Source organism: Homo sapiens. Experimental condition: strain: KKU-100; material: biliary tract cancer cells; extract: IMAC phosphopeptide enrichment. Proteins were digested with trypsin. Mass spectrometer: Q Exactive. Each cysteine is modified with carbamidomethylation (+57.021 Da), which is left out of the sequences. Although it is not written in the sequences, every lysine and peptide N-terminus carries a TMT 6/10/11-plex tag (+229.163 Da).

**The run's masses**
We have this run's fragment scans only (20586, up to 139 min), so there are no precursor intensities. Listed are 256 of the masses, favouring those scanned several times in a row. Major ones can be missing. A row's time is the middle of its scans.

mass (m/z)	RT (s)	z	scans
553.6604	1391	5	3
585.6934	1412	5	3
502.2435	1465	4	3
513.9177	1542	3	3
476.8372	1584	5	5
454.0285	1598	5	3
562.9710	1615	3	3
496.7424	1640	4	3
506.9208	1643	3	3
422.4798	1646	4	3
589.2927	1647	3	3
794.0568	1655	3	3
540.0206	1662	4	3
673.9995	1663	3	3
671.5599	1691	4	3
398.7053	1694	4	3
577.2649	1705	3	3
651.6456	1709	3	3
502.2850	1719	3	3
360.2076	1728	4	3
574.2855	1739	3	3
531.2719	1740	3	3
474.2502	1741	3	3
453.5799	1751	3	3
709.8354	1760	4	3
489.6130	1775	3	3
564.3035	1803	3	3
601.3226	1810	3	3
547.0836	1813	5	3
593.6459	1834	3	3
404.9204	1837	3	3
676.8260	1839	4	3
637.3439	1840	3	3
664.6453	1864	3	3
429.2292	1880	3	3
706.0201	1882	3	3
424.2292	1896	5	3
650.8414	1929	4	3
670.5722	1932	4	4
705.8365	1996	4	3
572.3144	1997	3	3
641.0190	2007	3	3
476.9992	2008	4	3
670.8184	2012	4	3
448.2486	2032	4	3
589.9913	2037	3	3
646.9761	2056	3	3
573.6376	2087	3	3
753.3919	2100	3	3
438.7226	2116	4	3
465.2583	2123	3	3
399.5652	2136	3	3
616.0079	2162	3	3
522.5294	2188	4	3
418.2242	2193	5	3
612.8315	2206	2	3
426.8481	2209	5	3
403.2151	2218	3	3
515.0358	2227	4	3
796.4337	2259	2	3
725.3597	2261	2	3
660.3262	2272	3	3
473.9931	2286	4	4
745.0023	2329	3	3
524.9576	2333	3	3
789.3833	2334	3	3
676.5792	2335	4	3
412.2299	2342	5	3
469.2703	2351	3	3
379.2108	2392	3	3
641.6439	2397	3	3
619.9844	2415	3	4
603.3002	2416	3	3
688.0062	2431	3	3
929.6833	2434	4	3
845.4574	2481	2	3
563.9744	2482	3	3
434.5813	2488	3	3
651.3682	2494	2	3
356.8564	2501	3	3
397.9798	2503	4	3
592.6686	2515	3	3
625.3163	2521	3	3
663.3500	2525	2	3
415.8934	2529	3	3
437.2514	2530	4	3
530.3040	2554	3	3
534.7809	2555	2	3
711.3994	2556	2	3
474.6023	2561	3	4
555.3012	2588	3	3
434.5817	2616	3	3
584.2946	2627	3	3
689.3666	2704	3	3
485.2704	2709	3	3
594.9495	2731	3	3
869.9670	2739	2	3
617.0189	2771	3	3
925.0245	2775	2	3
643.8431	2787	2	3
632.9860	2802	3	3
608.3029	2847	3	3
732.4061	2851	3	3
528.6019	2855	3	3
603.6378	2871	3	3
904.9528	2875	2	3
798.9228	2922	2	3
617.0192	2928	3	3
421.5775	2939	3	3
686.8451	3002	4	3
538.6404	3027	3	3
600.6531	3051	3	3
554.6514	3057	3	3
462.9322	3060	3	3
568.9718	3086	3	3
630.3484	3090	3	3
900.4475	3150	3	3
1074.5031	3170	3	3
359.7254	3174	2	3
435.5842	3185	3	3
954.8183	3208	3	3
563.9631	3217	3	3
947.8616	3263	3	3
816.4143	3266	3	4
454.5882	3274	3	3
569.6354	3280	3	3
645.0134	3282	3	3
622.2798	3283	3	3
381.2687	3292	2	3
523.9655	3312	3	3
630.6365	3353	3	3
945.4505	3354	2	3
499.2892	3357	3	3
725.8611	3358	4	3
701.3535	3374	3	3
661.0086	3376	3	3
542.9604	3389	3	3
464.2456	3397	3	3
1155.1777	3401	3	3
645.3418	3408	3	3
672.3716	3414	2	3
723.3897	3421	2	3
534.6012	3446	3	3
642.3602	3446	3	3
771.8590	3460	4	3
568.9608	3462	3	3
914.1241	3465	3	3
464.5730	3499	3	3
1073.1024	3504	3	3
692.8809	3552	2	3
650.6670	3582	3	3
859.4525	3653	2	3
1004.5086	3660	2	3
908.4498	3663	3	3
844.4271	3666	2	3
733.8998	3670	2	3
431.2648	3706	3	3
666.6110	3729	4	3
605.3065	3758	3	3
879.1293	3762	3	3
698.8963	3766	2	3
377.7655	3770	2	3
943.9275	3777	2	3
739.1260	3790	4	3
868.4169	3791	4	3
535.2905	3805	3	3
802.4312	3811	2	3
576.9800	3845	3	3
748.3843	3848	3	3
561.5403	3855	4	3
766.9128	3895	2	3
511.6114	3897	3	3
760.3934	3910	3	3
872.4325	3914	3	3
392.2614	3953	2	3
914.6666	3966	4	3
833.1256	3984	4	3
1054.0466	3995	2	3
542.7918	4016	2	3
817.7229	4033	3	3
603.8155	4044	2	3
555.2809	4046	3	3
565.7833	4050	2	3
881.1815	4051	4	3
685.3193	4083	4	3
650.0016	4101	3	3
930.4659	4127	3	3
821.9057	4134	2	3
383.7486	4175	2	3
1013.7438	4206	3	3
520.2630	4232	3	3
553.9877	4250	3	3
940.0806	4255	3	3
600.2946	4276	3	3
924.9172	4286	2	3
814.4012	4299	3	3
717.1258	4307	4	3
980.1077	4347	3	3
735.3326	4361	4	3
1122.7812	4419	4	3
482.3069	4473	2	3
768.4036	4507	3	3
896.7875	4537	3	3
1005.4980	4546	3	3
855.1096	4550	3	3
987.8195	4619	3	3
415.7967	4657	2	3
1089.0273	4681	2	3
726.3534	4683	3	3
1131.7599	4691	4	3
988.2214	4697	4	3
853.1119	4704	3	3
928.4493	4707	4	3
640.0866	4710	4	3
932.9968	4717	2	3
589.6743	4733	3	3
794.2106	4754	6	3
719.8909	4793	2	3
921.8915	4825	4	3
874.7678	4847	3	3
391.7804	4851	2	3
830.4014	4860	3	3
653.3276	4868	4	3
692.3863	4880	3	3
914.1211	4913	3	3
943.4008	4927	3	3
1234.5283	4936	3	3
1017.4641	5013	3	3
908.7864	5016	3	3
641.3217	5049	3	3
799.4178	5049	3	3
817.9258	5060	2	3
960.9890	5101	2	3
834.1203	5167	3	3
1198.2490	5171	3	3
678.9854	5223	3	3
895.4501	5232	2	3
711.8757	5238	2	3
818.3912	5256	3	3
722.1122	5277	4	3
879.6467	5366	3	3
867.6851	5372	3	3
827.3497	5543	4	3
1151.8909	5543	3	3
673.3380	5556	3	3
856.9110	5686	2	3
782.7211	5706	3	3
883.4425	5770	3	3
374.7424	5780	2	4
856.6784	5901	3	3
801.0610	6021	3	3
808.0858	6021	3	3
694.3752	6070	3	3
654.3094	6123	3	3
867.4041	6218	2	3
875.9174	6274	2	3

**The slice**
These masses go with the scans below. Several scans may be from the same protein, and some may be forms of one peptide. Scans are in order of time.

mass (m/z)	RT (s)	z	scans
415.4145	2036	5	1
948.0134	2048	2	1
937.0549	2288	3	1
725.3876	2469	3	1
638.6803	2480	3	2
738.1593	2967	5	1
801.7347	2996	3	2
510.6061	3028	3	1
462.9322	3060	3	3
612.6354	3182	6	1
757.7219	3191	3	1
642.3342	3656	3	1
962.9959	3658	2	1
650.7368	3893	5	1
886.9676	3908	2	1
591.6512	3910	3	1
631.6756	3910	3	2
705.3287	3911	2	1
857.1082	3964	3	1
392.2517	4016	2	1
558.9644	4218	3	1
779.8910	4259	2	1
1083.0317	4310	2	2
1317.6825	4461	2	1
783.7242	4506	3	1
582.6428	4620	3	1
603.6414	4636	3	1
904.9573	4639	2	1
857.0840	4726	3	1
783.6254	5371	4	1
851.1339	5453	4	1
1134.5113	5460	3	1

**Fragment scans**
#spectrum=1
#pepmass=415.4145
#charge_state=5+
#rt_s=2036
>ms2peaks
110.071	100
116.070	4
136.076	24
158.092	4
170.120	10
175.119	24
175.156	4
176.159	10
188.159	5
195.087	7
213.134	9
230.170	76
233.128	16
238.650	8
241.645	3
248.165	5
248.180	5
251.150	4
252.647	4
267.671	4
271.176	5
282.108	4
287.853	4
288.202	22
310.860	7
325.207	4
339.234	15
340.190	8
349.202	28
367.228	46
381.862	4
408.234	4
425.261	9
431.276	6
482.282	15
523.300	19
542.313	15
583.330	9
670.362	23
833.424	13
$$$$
Call: HHKS(+79.97)DPYSTGHLR
Confidence: confident, 99%
Peak annotations: 110.071: immonium H; 136.076: immonium Y; 158.092: y1-NH3; 175.119: y1; 195.087: internal-GH; 213.134: y3²⁺; 230.170: intact tag; 241.645: y4²⁺; 251.150: internal-HL; 252.647: b2²⁺; 271.176: y2-NH3; 287.853: b3³⁺; 288.202: y2; 339.234: a1; 367.228: b1; 381.862: b5³⁺; 408.234: y3-NH3; 425.261: y3; 431.276: b3²⁺; 482.282: y4; 523.300: b5-H3PO4²⁺; 583.330: y5; 670.362: y6; 833.424: y7

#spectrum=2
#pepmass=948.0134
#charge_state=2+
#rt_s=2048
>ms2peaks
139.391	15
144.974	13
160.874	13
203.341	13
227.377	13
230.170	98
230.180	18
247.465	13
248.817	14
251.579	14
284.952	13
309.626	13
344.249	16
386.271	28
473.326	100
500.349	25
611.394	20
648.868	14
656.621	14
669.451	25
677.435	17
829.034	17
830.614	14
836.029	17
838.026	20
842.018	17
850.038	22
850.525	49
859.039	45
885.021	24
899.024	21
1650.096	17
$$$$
Call: no peptide assigned

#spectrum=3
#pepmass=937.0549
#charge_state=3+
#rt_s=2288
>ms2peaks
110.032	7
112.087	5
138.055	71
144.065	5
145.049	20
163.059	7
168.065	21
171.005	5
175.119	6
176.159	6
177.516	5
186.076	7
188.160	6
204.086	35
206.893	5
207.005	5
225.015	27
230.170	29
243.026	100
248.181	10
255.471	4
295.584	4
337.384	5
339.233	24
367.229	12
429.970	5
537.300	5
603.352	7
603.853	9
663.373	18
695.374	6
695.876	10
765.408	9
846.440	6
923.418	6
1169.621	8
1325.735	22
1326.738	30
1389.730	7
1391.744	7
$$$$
Call: not identified

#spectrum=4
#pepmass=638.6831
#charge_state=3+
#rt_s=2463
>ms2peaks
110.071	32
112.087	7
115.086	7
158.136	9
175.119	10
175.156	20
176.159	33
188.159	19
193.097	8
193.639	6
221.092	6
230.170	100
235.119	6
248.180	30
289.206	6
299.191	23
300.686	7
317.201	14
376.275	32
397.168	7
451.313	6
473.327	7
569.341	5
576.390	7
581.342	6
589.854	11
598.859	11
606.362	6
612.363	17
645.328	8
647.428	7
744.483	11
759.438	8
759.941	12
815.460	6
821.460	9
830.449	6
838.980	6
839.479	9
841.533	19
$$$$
Call: S(+79.97)PHGQTRPPASLK
Confidence: confident, 98%
Peak annotations: 110.071: immonium H; 112.087: immonium R-NH3; 230.170: intact tag; 376.275: y1; 397.168: b1; 576.390: y3; 647.428: y4; 744.483: y5; 759.438: y12²⁺; 759.941: y12²⁺ isotope; 841.533: y6

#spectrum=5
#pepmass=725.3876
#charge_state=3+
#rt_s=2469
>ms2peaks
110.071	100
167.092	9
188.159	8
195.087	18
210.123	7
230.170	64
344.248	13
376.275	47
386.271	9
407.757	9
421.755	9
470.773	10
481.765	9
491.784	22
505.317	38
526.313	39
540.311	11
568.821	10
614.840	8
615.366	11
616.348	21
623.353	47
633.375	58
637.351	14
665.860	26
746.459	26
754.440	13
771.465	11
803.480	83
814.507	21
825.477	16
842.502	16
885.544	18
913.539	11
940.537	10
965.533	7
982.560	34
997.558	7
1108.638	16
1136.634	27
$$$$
Call: RVTQGAAS(+79.97)PGHGIQEK
Confidence: confident, 99%
Peak annotations: 110.071: immonium H; 167.092: internal-GH-CO; 195.087: internal-GH; 230.170: intact tag; 376.275: y1; 386.271: b1; 421.755: b6²⁺; 470.773: y6²⁺; 491.784: b8-H3PO4²⁺; 505.317: y2; 540.311: b9-H3PO4²⁺; 568.821: b10-H3PO4²⁺; 615.366: y3-H2O; 616.348: y3-NH3; 633.375: y3; 637.351: b11-H3PO4²⁺; 665.860: b12-H3PO4²⁺; 746.459: y4; 754.440: b5-NH3; 771.465: b5; 803.480: y5; 814.507: a6; 825.477: b6-NH3; 842.502: b6; 885.544: a7; 913.539: b7; 940.537: y6; 982.560: b8-H3PO4; 997.558: y7; 1136.634: b10-H3PO4

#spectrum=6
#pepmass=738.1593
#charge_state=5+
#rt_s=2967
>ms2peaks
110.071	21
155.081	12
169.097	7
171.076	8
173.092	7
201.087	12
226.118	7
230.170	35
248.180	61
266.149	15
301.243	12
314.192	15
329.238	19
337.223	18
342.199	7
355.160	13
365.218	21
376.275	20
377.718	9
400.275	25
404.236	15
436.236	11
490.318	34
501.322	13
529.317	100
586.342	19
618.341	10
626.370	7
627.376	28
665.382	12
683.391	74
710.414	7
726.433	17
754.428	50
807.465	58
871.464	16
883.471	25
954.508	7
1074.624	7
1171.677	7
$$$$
Call: ARVAEPGAEATSSTGEES(+79.97)GSEHPPAVPM(+15.99)HNK selected as M+2
Confidence: doubtful, 10%
Could also be: ARVAEPGAEATSSTGEESGS(+79.97)EHPPAVPM(+15.99)HNK selected as M+2 [doubtful, 10%]; ARVAEPGAEATS(+79.97)STGEESGSEHPPAVPM(+15.99)HNK selected as M+2 [doubtful, 10%]; ARVAEPGAEATSS(+79.97)TGEESGSEHPPAVPM(+15.99)HNK selected as M+2 [doubtful, 10%]; other [tentative, 60%]
Peak annotations (first sequence): 110.071: immonium H; 230.170: intact tag; 314.192: y3²⁺; 376.275: y1; 404.236: y5-CH4SO²⁺; 436.236: y5²⁺; 490.318: y2; 586.342: y9-CH4SO²⁺; 618.341: y9²⁺; 627.376: y3; 710.414: y4-CH4SO; 807.465: y5-CH4SO; 871.464: y5; 1074.624: y8-CH4SO; 1171.677: y9-CH4SO

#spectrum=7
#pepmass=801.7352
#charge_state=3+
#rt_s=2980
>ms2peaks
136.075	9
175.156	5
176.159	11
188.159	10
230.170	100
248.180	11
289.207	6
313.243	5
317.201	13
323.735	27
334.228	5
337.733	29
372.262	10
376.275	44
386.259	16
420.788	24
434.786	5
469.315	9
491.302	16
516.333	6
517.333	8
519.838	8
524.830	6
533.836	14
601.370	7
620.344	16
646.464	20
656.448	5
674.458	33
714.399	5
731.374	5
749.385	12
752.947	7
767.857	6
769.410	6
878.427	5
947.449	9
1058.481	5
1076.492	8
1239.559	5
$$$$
Call: SKPPPTYES(+79.97)EEEDK
Confidence: confident, 98%
Peak annotations: 136.075: immonium Y; 230.170: intact tag; 289.207: a1; 317.201: b1; 337.733: b2²⁺; 376.275: y1; 386.259: b3²⁺; 434.786: b4²⁺; 491.302: y2; 524.830: b6-H2O²⁺; 533.836: b6²⁺; 620.344: y3; 646.464: a2; 656.448: b2-H2O; 674.458: b2; 714.399: b9-H3PO4²⁺; 731.374: y4-H2O; 749.385: y4; 767.857: y11-H3PO4²⁺; 878.427: y5; 947.449: y6-H3PO4; 1076.492: y7-H3PO4; 1239.559: y8-H3PO4

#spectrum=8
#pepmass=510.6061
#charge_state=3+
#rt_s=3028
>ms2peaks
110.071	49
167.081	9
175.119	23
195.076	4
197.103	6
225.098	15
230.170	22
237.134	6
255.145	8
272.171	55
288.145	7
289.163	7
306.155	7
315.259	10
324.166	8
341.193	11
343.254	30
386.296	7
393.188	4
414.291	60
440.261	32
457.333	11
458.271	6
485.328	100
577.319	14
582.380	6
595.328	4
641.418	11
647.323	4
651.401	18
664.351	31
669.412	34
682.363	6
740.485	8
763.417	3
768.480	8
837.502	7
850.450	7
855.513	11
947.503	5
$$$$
Call: LAAPSVSHVS(+79.97)PR
Confidence: confident, 99%
Peak annotations: 110.071: immonium H; 175.119: y1; 197.103: internal-SH-CO; 225.098: internal-SH; 230.170: intact tag; 237.134: internal-HV; 255.145: y2-NH3; 272.171: y2; 289.163: y5-H3PO4²⁺; 306.155: internal-VSH-H2O; 315.259: a1; 324.166: internal-VSH; 341.193: y3-H3PO4; 343.254: b1; 386.296: a2; 414.291: b2; 440.261: y4-H3PO4; 457.333: a3; 485.328: b3; 577.319: y5-H3PO4; 582.380: b4; 641.418: a5; 651.401: b5-H2O; 664.351: y6-H3PO4; 669.412: b5; 740.485: a6; 763.417: y7-H3PO4; 768.480: b6; 837.502: b7-H2O; 850.450: y8-H3PO4; 855.513: b7; 947.503: y9-H3PO4

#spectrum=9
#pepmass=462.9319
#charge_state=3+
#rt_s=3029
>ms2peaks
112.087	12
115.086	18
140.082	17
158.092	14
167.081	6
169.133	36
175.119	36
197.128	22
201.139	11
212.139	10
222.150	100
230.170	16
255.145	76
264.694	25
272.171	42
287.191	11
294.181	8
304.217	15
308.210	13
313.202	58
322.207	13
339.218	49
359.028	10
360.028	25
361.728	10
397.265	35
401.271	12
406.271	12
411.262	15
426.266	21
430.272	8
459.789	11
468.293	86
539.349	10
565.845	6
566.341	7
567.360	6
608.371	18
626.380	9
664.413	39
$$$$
Call: GRLS(+79.97)PVPVPR
Confidence: confident, 99%
Peak annotations: 112.087: immonium R-NH3; 158.092: y1-NH3; 169.133: internal-PV-CO; 175.119: y1; 197.128: internal-PV; 222.150: b2²⁺; 230.170: intact tag; 255.145: y2-NH3; 272.171: y2; 287.191: b1; 294.181: internal-PVP; 313.202: b4-H3PO4²⁺; 361.728: b5-H3PO4²⁺; 411.262: b6-H3PO4²⁺; 426.266: b2-NH3; 430.272: prec-H3PO4³⁺; 459.789: b7-H3PO4²⁺; 468.293: y4; 539.349: b3-NH3; 567.360: y5; 664.413: y6

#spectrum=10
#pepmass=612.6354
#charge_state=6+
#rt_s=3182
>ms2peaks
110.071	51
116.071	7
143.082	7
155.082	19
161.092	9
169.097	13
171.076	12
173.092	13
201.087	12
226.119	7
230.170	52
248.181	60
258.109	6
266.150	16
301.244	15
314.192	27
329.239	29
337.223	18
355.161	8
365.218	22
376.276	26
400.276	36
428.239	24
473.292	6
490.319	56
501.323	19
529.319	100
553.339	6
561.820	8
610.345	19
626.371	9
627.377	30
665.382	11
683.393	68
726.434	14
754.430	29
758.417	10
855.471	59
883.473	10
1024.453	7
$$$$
Call: ARVAEPGAEATSSTGEES(+79.97)GSEHPPAVPMHNK selected as M+2
Confidence: doubtful, 10%
Could also be: ARVAEPGAEATS(+79.97)STGEESGSEHPPAVPMHNK selected as M+2 [doubtful, 10%]; ARVAEPGAEATSSTGEESGS(+79.97)EHPPAVPMHNK selected as M+2 [doubtful, 10%]; ARVAEPGAEATSS(+79.97)TGEESGSEHPPAVPMHNK selected as M+2 [doubtful, 10%]; other [tentative, 60%]
Peak annotations (first sequence): 110.071: immonium H; 226.119: internal-PGA; 230.170: intact tag; 258.109: internal-GAE; 266.150: internal-PPA; 314.192: y3²⁺; 355.161: internal-AEPG; 365.218: internal-PPAV; 376.276: y1; 428.239: y5²⁺; 473.292: y2-NH3; 490.319: y2; 561.820: y8²⁺; 610.345: y9²⁺; 627.377: y3; 758.417: y4; 855.471: y5

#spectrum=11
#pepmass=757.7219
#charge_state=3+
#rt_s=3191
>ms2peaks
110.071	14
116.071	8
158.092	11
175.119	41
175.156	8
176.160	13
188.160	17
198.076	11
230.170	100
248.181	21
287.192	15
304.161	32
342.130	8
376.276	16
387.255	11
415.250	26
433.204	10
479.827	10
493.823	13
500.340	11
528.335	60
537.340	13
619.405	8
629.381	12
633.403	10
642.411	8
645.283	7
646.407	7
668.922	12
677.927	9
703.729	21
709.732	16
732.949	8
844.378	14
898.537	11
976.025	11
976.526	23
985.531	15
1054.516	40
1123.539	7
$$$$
Call: GQLTKS(+79.97)PLAQM(+15.99)EEER
Confidence: confident, 99%
Peak annotations: 158.092: y1-NH3; 175.119: y1; 230.170: intact tag; 287.192: b1; 304.161: y2; 387.255: a2; 415.250: b2; 433.204: y3; 493.823: b5²⁺; 500.340: a3; 528.335: b3; 629.381: b4; 633.403: b8-H3PO4²⁺; 645.283: y5-CH4SO; 668.922: b9-H3PO4²⁺; 732.949: b10-H3PO4²⁺; 844.378: y7-CH4SO; 1054.516: y9-CH4SO

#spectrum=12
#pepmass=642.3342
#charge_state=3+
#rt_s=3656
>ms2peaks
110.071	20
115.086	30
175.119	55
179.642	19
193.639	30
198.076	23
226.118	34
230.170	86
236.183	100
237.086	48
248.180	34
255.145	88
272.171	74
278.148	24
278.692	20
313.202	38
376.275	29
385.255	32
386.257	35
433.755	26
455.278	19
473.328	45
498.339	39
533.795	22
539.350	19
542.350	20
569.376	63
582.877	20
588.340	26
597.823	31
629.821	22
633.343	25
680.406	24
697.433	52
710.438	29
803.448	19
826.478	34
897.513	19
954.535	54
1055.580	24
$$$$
Call: RIGS(+79.97)M(+15.99)TGAEQALLPR
Confidence: confident, 99%
Peak annotations: 175.119: y1; 193.639: b1²⁺; 230.170: intact tag; 255.145: y2-NH3; 272.171: y2; 278.692: b3²⁺; 313.202: b4-H3PO4²⁺; 385.255: y3; 498.339: y4; 539.350: b3-NH3; 569.376: y5; 629.821: b10-H3PO4²⁺; 680.406: y6-NH3; 697.433: y6; 826.478: y7; 897.513: y8; 954.535: y9; 1055.580: y10

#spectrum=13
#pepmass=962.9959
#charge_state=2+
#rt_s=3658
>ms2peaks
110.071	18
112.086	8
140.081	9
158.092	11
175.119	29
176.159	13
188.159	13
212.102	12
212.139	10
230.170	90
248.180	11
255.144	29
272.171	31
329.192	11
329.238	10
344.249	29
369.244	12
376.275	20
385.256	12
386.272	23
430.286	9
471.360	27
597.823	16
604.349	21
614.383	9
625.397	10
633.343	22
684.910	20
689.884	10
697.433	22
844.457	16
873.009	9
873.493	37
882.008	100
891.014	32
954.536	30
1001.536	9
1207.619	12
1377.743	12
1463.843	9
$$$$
Same neutral mass as scan 12, at another charge and at about the same time. Shared peaks include that scan's y1, y2, y3, y6 and y9.
Call: RIGS(+79.97)M(+15.99)TGAEQALLPR
Confidence: leaning, 70%
Could also be: RIGSM(+15.99)T(+79.97)GAEQALLPR [doubtful, 25%]
Peak annotations (first sequence): 112.086: immonium R-NH3; 158.092: y1-NH3; 175.119: y1; 230.170: intact tag; 255.144: y2-NH3; 272.171: y2; 385.256: y3; 386.272: b1; 471.360: a2; 625.397: b4-H3PO4; 697.433: y6; 954.536: y9; 1001.536: b8-H3PO4

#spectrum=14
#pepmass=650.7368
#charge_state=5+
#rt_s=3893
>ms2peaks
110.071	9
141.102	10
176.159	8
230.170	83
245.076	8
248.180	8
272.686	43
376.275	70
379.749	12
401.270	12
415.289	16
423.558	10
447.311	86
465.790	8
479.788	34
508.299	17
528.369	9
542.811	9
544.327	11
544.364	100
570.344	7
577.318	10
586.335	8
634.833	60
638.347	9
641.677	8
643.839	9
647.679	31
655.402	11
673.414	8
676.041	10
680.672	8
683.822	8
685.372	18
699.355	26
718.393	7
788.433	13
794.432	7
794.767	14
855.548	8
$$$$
Call: KGNAEGS(+79.97)S(+79.97)DEEGKLVIDEPAK
Confidence: confident, 99%
Peak annotations: 230.170: intact tag; 245.076: internal-DE; 272.686: y3²⁺; 376.275: y1; 379.749: b3²⁺; 447.311: y2; 479.788: b5²⁺; 508.299: b6²⁺; 528.369: internal-GKL; 542.811: b7-H3PO4²⁺; 544.327: internal-EGK; 544.364: y3; 655.402: y4-H2O; 683.822: b9-H3PO4²⁺; 788.433: y5

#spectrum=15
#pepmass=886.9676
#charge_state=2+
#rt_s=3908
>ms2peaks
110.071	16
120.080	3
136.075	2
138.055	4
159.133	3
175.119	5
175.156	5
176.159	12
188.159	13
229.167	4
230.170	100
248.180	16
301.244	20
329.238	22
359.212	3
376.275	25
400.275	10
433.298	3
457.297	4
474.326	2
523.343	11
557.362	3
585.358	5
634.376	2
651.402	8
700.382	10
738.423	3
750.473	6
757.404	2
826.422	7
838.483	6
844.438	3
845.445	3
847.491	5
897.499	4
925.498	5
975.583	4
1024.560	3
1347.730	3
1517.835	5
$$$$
Call: VAGQDGS(+79.97)VVQFK
Confidence: confident, 99%
Peak annotations: 120.080: immonium F; 230.170: intact tag; 301.244: a1; 329.238: b1; 376.275: y1; 400.275: b2; 457.297: b3; 523.343: y2; 557.362: a4; 585.358: b4; 634.376: y3-NH3; 651.402: y3; 700.382: b5; 750.473: y4; 757.404: b6; 826.422: b7-H3PO4; 925.498: b8-H3PO4; 975.583: y7-H3PO4; 1024.560: b9-H3PO4

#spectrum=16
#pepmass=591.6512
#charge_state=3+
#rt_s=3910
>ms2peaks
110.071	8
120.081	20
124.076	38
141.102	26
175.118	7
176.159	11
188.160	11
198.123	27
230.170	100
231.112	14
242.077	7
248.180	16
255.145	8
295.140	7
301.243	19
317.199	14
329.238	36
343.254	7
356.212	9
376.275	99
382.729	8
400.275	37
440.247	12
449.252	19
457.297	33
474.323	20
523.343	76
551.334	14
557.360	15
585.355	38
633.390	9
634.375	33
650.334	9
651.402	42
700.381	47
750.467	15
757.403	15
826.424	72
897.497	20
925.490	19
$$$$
The same neutral mass as scan 15, at another charge and at about the same time. Shared peaks include scan 15's b3, b4, b5, b6, y1, y2, y3 and y4.
Call: VAGQDGS(+79.97)VVQFK
Confidence: confident, 99%
Peak annotations: 120.081: immonium F; 230.170: intact tag; 301.243: a1; 329.238: b1; 376.275: y1; 400.275: b2; 457.297: b3; 523.343: y2; 557.360: a4; 585.355: b4; 633.390: y3-H2O; 634.375: y3-NH3; 651.402: y3; 700.381: b5; 750.467: y4; 757.403: b6; 826.424: b7-H3PO4; 925.490: b8-H3PO4

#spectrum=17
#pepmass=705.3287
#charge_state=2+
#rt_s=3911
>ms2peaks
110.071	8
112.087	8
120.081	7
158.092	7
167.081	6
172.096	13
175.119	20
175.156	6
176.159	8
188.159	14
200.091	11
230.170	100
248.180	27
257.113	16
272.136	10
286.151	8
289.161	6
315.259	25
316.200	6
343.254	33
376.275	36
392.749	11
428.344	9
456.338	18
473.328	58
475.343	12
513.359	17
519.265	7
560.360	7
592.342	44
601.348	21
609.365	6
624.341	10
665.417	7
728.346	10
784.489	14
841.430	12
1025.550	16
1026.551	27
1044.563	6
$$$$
Call: LLGM(+15.99)S(+79.97)FM(+15.99)NR
Confidence: confident, 99%
Peak annotations: 112.087: immonium R-NH3; 120.081: immonium F; 158.092: y1-NH3; 175.119: y1; 230.170: intact tag; 272.136: y2-NH3; 289.161: y2; 315.259: a1; 343.254: b1; 428.344: a2; 456.338: b2; 513.359: b3; 519.265: y4-CH4SO

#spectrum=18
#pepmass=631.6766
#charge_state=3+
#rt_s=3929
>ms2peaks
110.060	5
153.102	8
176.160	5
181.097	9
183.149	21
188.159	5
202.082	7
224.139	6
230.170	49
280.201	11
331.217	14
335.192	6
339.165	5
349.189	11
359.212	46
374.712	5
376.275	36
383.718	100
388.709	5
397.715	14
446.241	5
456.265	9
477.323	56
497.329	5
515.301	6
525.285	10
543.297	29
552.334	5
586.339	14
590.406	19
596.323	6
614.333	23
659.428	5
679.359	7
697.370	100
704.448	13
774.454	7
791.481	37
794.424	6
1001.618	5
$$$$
Call: EPSAT(+79.97)PPISNLTK
Confidence: confident, 99%
Peak annotations: 202.082: internal-SN; 230.170: intact tag; 331.217: a1; 359.212: b1; 376.275: y1; 456.265: b2; 477.323: y2; 515.301: a3; 525.285: b3-H2O; 543.297: b3; 586.339: a4; 590.406: y3; 596.323: b4-H2O; 614.333: b4; 697.370: b5-H3PO4; 704.448: y4; 774.454: y5-NH3; 791.481: y5; 794.424: b6-H3PO4; 1001.618: y7

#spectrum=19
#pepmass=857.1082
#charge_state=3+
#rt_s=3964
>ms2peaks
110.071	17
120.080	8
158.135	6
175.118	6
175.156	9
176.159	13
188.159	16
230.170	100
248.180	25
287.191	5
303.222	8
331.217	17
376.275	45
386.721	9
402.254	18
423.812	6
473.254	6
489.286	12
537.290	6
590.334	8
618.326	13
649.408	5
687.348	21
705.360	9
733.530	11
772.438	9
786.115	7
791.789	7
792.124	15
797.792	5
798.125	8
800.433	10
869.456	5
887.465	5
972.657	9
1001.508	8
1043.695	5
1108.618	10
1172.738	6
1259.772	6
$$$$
Call: TASESIS(+79.97)NLSEAGS(+79.97)IKK
Confidence: fairly confident, 90%
Could also be: TASES(+79.97)ISNLSEAGS(+79.97)IKK [doubtful, 5%]
Peak annotations (first sequence): 230.170: intact tag; 303.222: a1; 331.217: b1; 376.275: y1; 402.254: b2; 423.812: y3²⁺; 489.286: b3; 590.334: a4; 618.326: b4; 687.348: b5-H2O; 705.360: b5; 733.530: y2; 800.433: b6-H2O; 887.465: b7-H3PO4; 972.657: y5-H3PO4; 1001.508: b8-H3PO4; 1043.695: y6-H3PO4; 1172.738: y7-H3PO4; 1259.772: y8-H3PO4

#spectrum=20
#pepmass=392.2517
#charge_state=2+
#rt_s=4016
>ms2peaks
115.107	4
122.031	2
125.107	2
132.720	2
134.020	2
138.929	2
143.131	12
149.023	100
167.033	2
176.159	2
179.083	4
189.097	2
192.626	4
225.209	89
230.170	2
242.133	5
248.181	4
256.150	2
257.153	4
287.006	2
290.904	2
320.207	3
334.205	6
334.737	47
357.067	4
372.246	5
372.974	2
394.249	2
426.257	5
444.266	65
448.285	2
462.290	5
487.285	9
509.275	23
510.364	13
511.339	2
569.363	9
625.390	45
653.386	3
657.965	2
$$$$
Call: not identified

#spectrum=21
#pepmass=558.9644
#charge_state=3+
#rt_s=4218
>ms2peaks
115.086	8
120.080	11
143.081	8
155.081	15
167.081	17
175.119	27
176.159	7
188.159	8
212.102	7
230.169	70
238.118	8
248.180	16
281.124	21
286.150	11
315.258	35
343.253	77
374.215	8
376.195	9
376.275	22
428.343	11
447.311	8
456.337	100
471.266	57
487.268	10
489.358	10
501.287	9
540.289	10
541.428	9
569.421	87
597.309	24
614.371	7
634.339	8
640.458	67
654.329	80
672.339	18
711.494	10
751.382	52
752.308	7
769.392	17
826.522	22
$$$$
Call: LLLAADPGGS(+79.97)PAQR
Confidence: confident, 99%
Peak annotations: 115.086: internal-AA-CO; 143.081: internal-AA; 155.081: internal-PG; 175.119: y1; 212.102: internal-PGG; 230.169: intact tag; 286.150: y2-NH3; 315.258: a1; 343.253: b1; 374.215: y3; 376.195: y8-H3PO4²⁺; 428.343: a2; 456.337: b2; 471.266: y4; 540.289: y5-H3PO4; 541.428: a3; 569.421: b3; 597.309: y6-H3PO4; 640.458: b4; 654.329: y7-H3PO4; 711.494: b5; 751.382: y8-H3PO4; 752.308: y7; 826.522: b6

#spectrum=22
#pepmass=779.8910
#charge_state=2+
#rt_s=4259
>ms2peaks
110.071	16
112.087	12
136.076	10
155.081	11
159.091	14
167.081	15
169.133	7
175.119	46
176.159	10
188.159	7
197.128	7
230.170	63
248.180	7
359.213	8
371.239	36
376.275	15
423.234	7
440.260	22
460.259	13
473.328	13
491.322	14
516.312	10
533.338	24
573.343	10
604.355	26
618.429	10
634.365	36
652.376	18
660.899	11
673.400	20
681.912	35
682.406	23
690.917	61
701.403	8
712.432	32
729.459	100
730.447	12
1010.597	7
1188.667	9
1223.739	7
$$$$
Call: FRLT(+79.97)PPS(+79.97)PVR
Confidence: confident, 99%
Peak annotations: 112.087: immonium R-NH3; 175.119: y1; 230.170: intact tag; 371.239: y3; 440.260: y4-H3PO4; 516.312: b2-NH3; 533.338: b2; 618.429: a3; 634.365: y6-H3PO4; 729.459: b4-H3PO4

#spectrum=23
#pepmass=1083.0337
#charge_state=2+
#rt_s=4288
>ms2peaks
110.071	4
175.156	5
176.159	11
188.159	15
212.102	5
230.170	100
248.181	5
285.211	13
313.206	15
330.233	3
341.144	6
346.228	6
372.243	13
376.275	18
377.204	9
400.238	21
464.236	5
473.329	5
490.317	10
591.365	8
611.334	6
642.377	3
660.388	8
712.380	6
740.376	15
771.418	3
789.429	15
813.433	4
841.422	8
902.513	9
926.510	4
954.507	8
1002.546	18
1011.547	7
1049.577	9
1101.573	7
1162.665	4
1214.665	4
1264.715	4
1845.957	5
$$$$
Call: M(+15.99)SPNETLFLES(+79.97)TNK
Confidence: confident, 98%
Peak annotations: 230.170: intact tag; 341.144: internal-PNE; 376.275: y1; 377.204: b1; 400.238: b2-CH4SO; 464.236: b2; 490.317: y2; 591.365: y3; 611.334: b4-CH4SO; 660.388: y4-H3PO4; 740.376: b5-CH4SO; 789.429: y5-H3PO4; 841.422: b6-CH4SO; 902.513: y6-H3PO4; 954.507: b7-CH4SO; 1049.577: y7-H3PO4; 1101.573: b8-CH4SO; 1162.665: y8-H3PO4; 1214.665: b9-CH4SO

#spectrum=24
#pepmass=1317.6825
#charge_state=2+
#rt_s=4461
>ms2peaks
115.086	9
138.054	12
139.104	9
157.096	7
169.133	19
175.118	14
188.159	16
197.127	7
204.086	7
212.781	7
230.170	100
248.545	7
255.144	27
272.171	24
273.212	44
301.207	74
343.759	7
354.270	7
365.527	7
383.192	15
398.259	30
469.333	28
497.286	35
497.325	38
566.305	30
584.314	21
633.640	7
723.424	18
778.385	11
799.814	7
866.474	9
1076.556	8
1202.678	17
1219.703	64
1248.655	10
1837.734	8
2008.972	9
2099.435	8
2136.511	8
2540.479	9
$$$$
Call: APVPEPGLDLSLS(+79.97)PRPDSPQPR
Confidence: tentative, 50%
Could also be: APVPEPGLDLSLSPRPDS(+79.97)PQPR [doubtful, 30%]; APVPEPGLDLS(+79.97)LSPRPDSPQPR [doubtful, 5%]
Peak annotations (first sequence): 169.133: internal-PV-CO; 175.118: y1; 197.127: internal-PV; 230.170: intact tag; 255.144: y2-NH3; 272.171: y2; 273.212: a1; 301.207: b1; 383.192: internal-PGLD; 398.259: b2; 469.333: a3; 497.286: y4; 497.325: b3; 566.305: y5-H2O; 584.314: y5; 723.424: b5; 778.385: y7-H2O

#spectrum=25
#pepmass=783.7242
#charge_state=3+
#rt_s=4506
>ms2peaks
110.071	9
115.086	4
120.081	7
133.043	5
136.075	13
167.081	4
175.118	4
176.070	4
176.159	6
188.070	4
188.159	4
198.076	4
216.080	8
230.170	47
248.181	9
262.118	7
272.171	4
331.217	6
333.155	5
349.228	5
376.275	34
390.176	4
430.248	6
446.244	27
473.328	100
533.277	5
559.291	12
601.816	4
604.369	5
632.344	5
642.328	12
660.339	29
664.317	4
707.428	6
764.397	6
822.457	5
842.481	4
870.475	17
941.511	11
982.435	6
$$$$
Call: AEETPLAGS(+79.97)YGAADSFPK
Confidence: tentative, 60%
Could also be: AEETPLAGSY(+79.97)GAADSFPK [doubtful, 35%]
Peak annotations (first sequence): 120.081: immonium F; 136.075: immonium Y; 230.170: intact tag; 376.275: y1; 430.248: b2; 473.328: y2; 559.291: b3; 632.344: a4; 642.328: b4-H2O; 660.339: b4; 707.428: y4; 822.457: y5; 842.481: a6; 870.475: b6; 941.511: b7

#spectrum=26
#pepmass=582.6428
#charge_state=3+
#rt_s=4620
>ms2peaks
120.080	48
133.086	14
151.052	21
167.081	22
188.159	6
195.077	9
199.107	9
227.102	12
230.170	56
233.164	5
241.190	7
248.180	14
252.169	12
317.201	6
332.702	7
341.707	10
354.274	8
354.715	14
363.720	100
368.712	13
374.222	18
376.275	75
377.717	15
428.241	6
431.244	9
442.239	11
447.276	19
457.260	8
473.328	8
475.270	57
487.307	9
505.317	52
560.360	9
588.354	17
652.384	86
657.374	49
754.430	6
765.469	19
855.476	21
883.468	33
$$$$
Call: SGTLS(+79.97)PEIFEK
Confidence: confident, 99%
Peak annotations: 120.080: immonium F; 199.107: internal-PE-CO; 227.102: internal-PE; 230.170: intact tag; 317.201: b1; 374.222: b2; 376.275: y1; 447.276: a3; 457.260: b3-H2O; 475.270: b3; 487.307: y2-H2O; 505.317: y2; 560.360: a4; 588.354: b4; 652.384: y3; 657.374: b5-H3PO4; 754.430: b6-H3PO4; 765.469: y4; 883.468: b7-H3PO4

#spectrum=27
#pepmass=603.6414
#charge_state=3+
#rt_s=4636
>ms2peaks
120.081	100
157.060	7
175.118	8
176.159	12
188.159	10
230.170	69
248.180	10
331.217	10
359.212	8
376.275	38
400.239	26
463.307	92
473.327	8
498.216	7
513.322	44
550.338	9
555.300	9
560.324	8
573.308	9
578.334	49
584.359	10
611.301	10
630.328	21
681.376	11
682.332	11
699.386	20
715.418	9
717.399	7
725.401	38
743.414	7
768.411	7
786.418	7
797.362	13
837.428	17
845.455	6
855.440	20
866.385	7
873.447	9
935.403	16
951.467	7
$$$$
Call: TS(+79.97)LADSSIFDSK
Confidence: fairly confident, 95%
Peak annotations: 120.081: immonium F; 230.170: intact tag; 331.217: b1; 376.275: y1; 400.239: b2-H3PO4; 463.307: y2; 498.216: b2; 513.322: b3-H3PO4; 560.324: y3-H2O; 578.334: y3; 584.359: b4-H3PO4; 611.301: b3; 682.332: b4; 699.386: b5-H3PO4; 725.401: y4; 786.418: b6-H3PO4; 797.362: b5; 866.385: b6-H2O; 873.447: b7-H3PO4

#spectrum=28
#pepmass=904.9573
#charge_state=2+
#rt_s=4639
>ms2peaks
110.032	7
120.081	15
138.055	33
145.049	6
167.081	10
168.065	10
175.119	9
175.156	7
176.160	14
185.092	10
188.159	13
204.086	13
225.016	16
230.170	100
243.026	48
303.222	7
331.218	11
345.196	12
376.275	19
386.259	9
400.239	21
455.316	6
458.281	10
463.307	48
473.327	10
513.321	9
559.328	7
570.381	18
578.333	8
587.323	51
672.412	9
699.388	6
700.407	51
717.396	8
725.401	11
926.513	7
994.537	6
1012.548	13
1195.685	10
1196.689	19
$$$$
The same neutral mass as scan 27, at another charge and at about the same time. The peaks in common include that scan's b1, y1, y2, y3 and y4.
Call: TS(+79.97)LADSSIFDSK
Confidence: fairly confident, 90%
Could also be: TSLADS(+79.97)SIFDSK [doubtful, 5%]
Peak annotations (first sequence): 120.081: immonium F; 230.170: intact tag; 303.222: a1; 331.218: b1; 376.275: y1; 400.239: b2-H3PO4; 463.307: y2; 513.321: b3-H3PO4; 578.333: y3; 699.388: b5-H3PO4; 725.401: y4; 994.537: y7-H2O; 1012.548: y7

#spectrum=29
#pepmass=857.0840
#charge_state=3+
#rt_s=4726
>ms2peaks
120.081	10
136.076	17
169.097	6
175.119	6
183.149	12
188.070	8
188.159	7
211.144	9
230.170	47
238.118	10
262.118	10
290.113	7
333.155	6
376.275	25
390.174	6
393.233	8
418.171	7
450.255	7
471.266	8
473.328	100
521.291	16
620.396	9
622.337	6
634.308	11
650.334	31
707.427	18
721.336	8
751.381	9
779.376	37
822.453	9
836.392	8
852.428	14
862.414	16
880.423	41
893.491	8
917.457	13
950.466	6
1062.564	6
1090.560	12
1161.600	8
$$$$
Call: YGAEETPLAGS(+79.97)YGAADSFPK
Confidence: leaning, 65%
Could also be: YGAEETPLAGSY(+79.97)GAADSFPK [doubtful, 35%]
Peak annotations (first sequence): 120.081: immonium F; 136.076: immonium Y; 183.149: internal-PL-CO; 211.144: internal-PL; 230.170: intact tag; 376.275: y1; 393.233: b1; 450.255: b2; 473.328: y2; 521.291: b3; 620.396: y3; 622.337: a4; 650.334: b4; 707.427: y4; 751.381: a5; 779.376: b5; 822.453: y5; 852.428: a6; 862.414: b6-H2O; 880.423: b6; 893.491: y6; 1062.564: a8; 1090.560: b8; 1161.600: b9

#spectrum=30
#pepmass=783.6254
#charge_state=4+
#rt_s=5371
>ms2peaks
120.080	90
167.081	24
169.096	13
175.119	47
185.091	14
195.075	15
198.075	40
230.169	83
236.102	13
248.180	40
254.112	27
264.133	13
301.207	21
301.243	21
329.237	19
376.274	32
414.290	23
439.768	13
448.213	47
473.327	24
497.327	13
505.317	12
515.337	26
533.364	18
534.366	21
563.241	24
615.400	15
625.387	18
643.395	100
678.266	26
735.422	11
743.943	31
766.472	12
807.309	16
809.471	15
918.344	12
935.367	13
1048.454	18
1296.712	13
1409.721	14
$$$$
Call: ALTQPS(+79.97)PVSTPSSVQFFLQEDDSADR
Confidence: leaning, 70%
Could also be: ALTQPSPVST(+79.97)PSSVQFFLQEDDSADR [doubtful, 10%]; other [doubtful, 20%]
Peak annotations (first sequence): 120.080: immonium F; 167.081: internal-PS-H2O; 175.119: y1; 185.091: internal-PS; 230.169: intact tag; 301.207: b1; 414.290: b2; 448.213: y4; 497.327: b3-H2O; 515.337: b3; 563.241: y5; 615.400: a4; 625.387: b4-H2O; 643.395: b4; 678.266: y6; 807.309: y7; 809.471: b6-H3PO4; 918.344: y8-NH3; 935.367: y8; 1048.454: y9

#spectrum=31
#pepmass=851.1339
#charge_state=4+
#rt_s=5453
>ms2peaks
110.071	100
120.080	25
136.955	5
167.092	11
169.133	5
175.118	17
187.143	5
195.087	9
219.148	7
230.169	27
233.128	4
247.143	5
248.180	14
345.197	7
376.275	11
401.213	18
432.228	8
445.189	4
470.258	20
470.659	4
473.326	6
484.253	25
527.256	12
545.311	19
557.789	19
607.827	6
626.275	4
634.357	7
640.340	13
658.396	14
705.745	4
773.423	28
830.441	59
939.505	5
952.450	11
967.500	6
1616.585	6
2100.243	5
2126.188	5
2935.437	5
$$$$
Call: DSLLDGHFVLATLSDTDSHS(+79.97)QDLGS(+79.97)PER
Confidence: doubtful, 25%
Could also be: DSLLDGHFVLATLSDTDS(+79.97)HSQDLGS(+79.97)PER [doubtful, 20%]; DSLLDGHFVLATLS(+79.97)DTDSHSQDLGS(+79.97)PER [doubtful, 15%]; DSLLDGHFVLAT(+79.97)LSDTDSHSQDLGS(+79.97)PER [doubtful, 15%]; other [doubtful, 25%]
Peak annotations (first sequence): 110.071: immonium H; 120.080: immonium F; 167.092: internal-GH-CO; 175.118: y1; 195.087: internal-GH; 219.148: internal-FV-CO; 230.169: intact tag; 247.143: internal-FV; 345.197: b1; 401.213: y3; 432.228: b2; 484.253: b7²⁺; 527.256: y5-H3PO4; 545.311: b3; 557.789: b8²⁺; 640.340: y6-H3PO4; 658.396: b4; 773.423: b5; 830.441: b6; 939.505: a7; 967.500: b7

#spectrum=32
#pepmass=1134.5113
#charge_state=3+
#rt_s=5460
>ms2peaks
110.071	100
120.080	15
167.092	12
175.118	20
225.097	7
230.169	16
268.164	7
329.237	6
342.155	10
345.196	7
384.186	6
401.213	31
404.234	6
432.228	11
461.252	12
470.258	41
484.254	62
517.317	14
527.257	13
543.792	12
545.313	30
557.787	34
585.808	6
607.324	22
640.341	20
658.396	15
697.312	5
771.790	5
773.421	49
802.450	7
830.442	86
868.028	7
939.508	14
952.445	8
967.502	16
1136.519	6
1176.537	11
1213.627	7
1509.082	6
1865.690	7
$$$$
Call: DSLLDGHFVLATLSDTDSHS(+79.97)QDLGS(+79.97)PER
Confidence: doubtful, 20%
Could also be: DSLLDGHFVLATLS(+79.97)DTDSHSQDLGS(+79.97)PER [doubtful, 20%]; DSLLDGHFVLATLSDTDS(+79.97)HSQDLGS(+79.97)PER [doubtful, 20%]; DSLLDGHFVLATLSDT(+79.97)DSHSQDLGS(+79.97)PER [doubtful, 15%]; other [doubtful, 25%]
Peak annotations (first sequence): 110.071: immonium H; 120.080: immonium F; 175.118: y1; 225.097: internal-SH; 230.169: intact tag; 342.155: internal-GHF; 345.196: b1; 384.186: y3-NH3; 401.213: y3; 404.234: a2; 432.228: b2; 484.254: b7²⁺; 517.317: a3; 527.257: y5-H3PO4; 545.313: b3; 557.787: b8²⁺; 607.324: b9²⁺; 640.341: y6-H3PO4; 658.396: b4; 773.421: b5; 802.450: a6; 830.442: b6; 939.508: a7; 967.502: b7; 1213.627: b9

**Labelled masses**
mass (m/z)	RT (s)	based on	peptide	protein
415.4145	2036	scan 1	HHKS(+79.97)DPYSTGHLR	BRD4
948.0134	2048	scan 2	no label	-
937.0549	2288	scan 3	no label	-
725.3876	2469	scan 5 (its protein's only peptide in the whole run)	RVTQGAAS(+79.97)PGHGIQEK	SP110 (rests on one peptide)
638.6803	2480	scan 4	S(+79.97)PHGQTRPPASLK	ECT2
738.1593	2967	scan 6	ARVAEPGAEATSSTGEES(+79.97)GSEHPPAVPM(+15.99)HNK selected as M+2 (only a guess)	RRP1B, if the peptide is right
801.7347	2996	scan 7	SKPPPTYES(+79.97)EEEDK	BRD4
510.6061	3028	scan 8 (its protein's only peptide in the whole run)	LAAPSVSHVS(+79.97)PR	ATRIP (rests on one peptide)
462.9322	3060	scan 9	GRLS(+79.97)PVPVPR	RALY
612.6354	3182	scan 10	ARVAEPGAEATSSTGEES(+79.97)GSEHPPAVPMHNK selected as M+2 (only a guess)	RRP1B, if the peptide is right
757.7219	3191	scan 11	GQLTKS(+79.97)PLAQM(+15.99)EEER	SEPTIN7
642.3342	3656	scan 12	RIGS(+79.97)M(+15.99)TGAEQALLPR	SLC4A2
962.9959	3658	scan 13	RIGS(+79.97)M(+15.99)TGAEQALLPR (site uncertain)	SLC4A2
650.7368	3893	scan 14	KGNAEGS(+79.97)S(+79.97)DEEGKLVIDEPAK	HDGF
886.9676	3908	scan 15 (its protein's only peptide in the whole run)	VAGQDGS(+79.97)VVQFK	SUMO3 (or a close relative) (rests on one peptide)
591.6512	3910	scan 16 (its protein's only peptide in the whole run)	VAGQDGS(+79.97)VVQFK	SUMO3 (or a close relative) (rests on one peptide)
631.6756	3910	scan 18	EPSAT(+79.97)PPISNLTK	CLIP1
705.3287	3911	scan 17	LLGM(+15.99)S(+79.97)FM(+15.99)NR	LNPEP
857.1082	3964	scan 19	TASESIS(+79.97)NLSEAGS(+79.97)IKK (site uncertain)	CLIP1
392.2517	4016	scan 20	no label	-
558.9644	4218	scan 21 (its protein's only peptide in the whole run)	LLLAADPGGS(+79.97)PAQR	ATAT1 (rests on one peptide)
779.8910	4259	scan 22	FRLT(+79.97)PPS(+79.97)PVR	PPP1R35
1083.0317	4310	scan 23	M(+15.99)SPNETLFLES(+79.97)TNK	RRAGC (or a close relative)
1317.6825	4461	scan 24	APVPEPGLDLSLS(+79.97)PRPDSPQPR (site uncertain)	PPP1R35
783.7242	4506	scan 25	AEETPLAGS(+79.97)YGAADSFPK (site uncertain)	RRAGC
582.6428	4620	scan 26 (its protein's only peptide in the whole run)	SGTLS(+79.97)PEIFEK	REV3L (rests on one peptide)
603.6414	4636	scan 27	TS(+79.97)LADSSIFDSK	ECT2
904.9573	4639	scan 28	TS(+79.97)LADSSIFDSK (site uncertain)	ECT2
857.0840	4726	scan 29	YGAEETPLAGS(+79.97)YGAADSFPK (site uncertain)	RRAGC
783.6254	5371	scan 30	ALTQPS(+79.97)PVSTPSSVQFFLQEDDSADR (uncertain)	SLC4A2, if the peptide is right
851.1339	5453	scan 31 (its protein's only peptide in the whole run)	DSLLDGHFVLATLSDTDSHS(+79.97)QDLGS(+79.97)PER (only a guess)	RAD9A, if the peptide is right (rests on one peptide)
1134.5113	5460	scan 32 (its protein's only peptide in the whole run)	DSLLDGHFVLATLSDTDSHS(+79.97)QDLGS(+79.97)PER (only a guess)	RAD9A, if the peptide is right (rests on one peptide)

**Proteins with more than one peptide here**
- Scans 1 and 7: 2 peptides of Bromodomain-containing protein 4 (BRD4, O60885). These scans cover residues 593-606 and 1048-1060 of its 1362 residues.
- Scans 4, 27 and 28: 2 peptides of Protein ECT2 (ECT2, Q9H8V3). These scans cover residues 14-25 and 716-728 of its 914 residues.
- Scans 18 and 19: 2 peptides of CAP-Gly domain-containing linker protein 1 (CLIP1, P30622). These scans cover residues 178-207 of its 1438 residues.
- Scans 22 and 24: 2 peptides of Protein phosphatase 1 regulatory subunit 35 (PPP1R35, Q8TAP8). These scans cover residues 35-56 and 81-90 of its 253 residues.
- Scans 23, 25 and 29: 3 peptides of Ras-related GTP-binding protein C (RRAGC, Q9HB90). These scans cover residues 5-24 and 85-98 of its 399 residues. 1 of the peptides could also come from a close relative.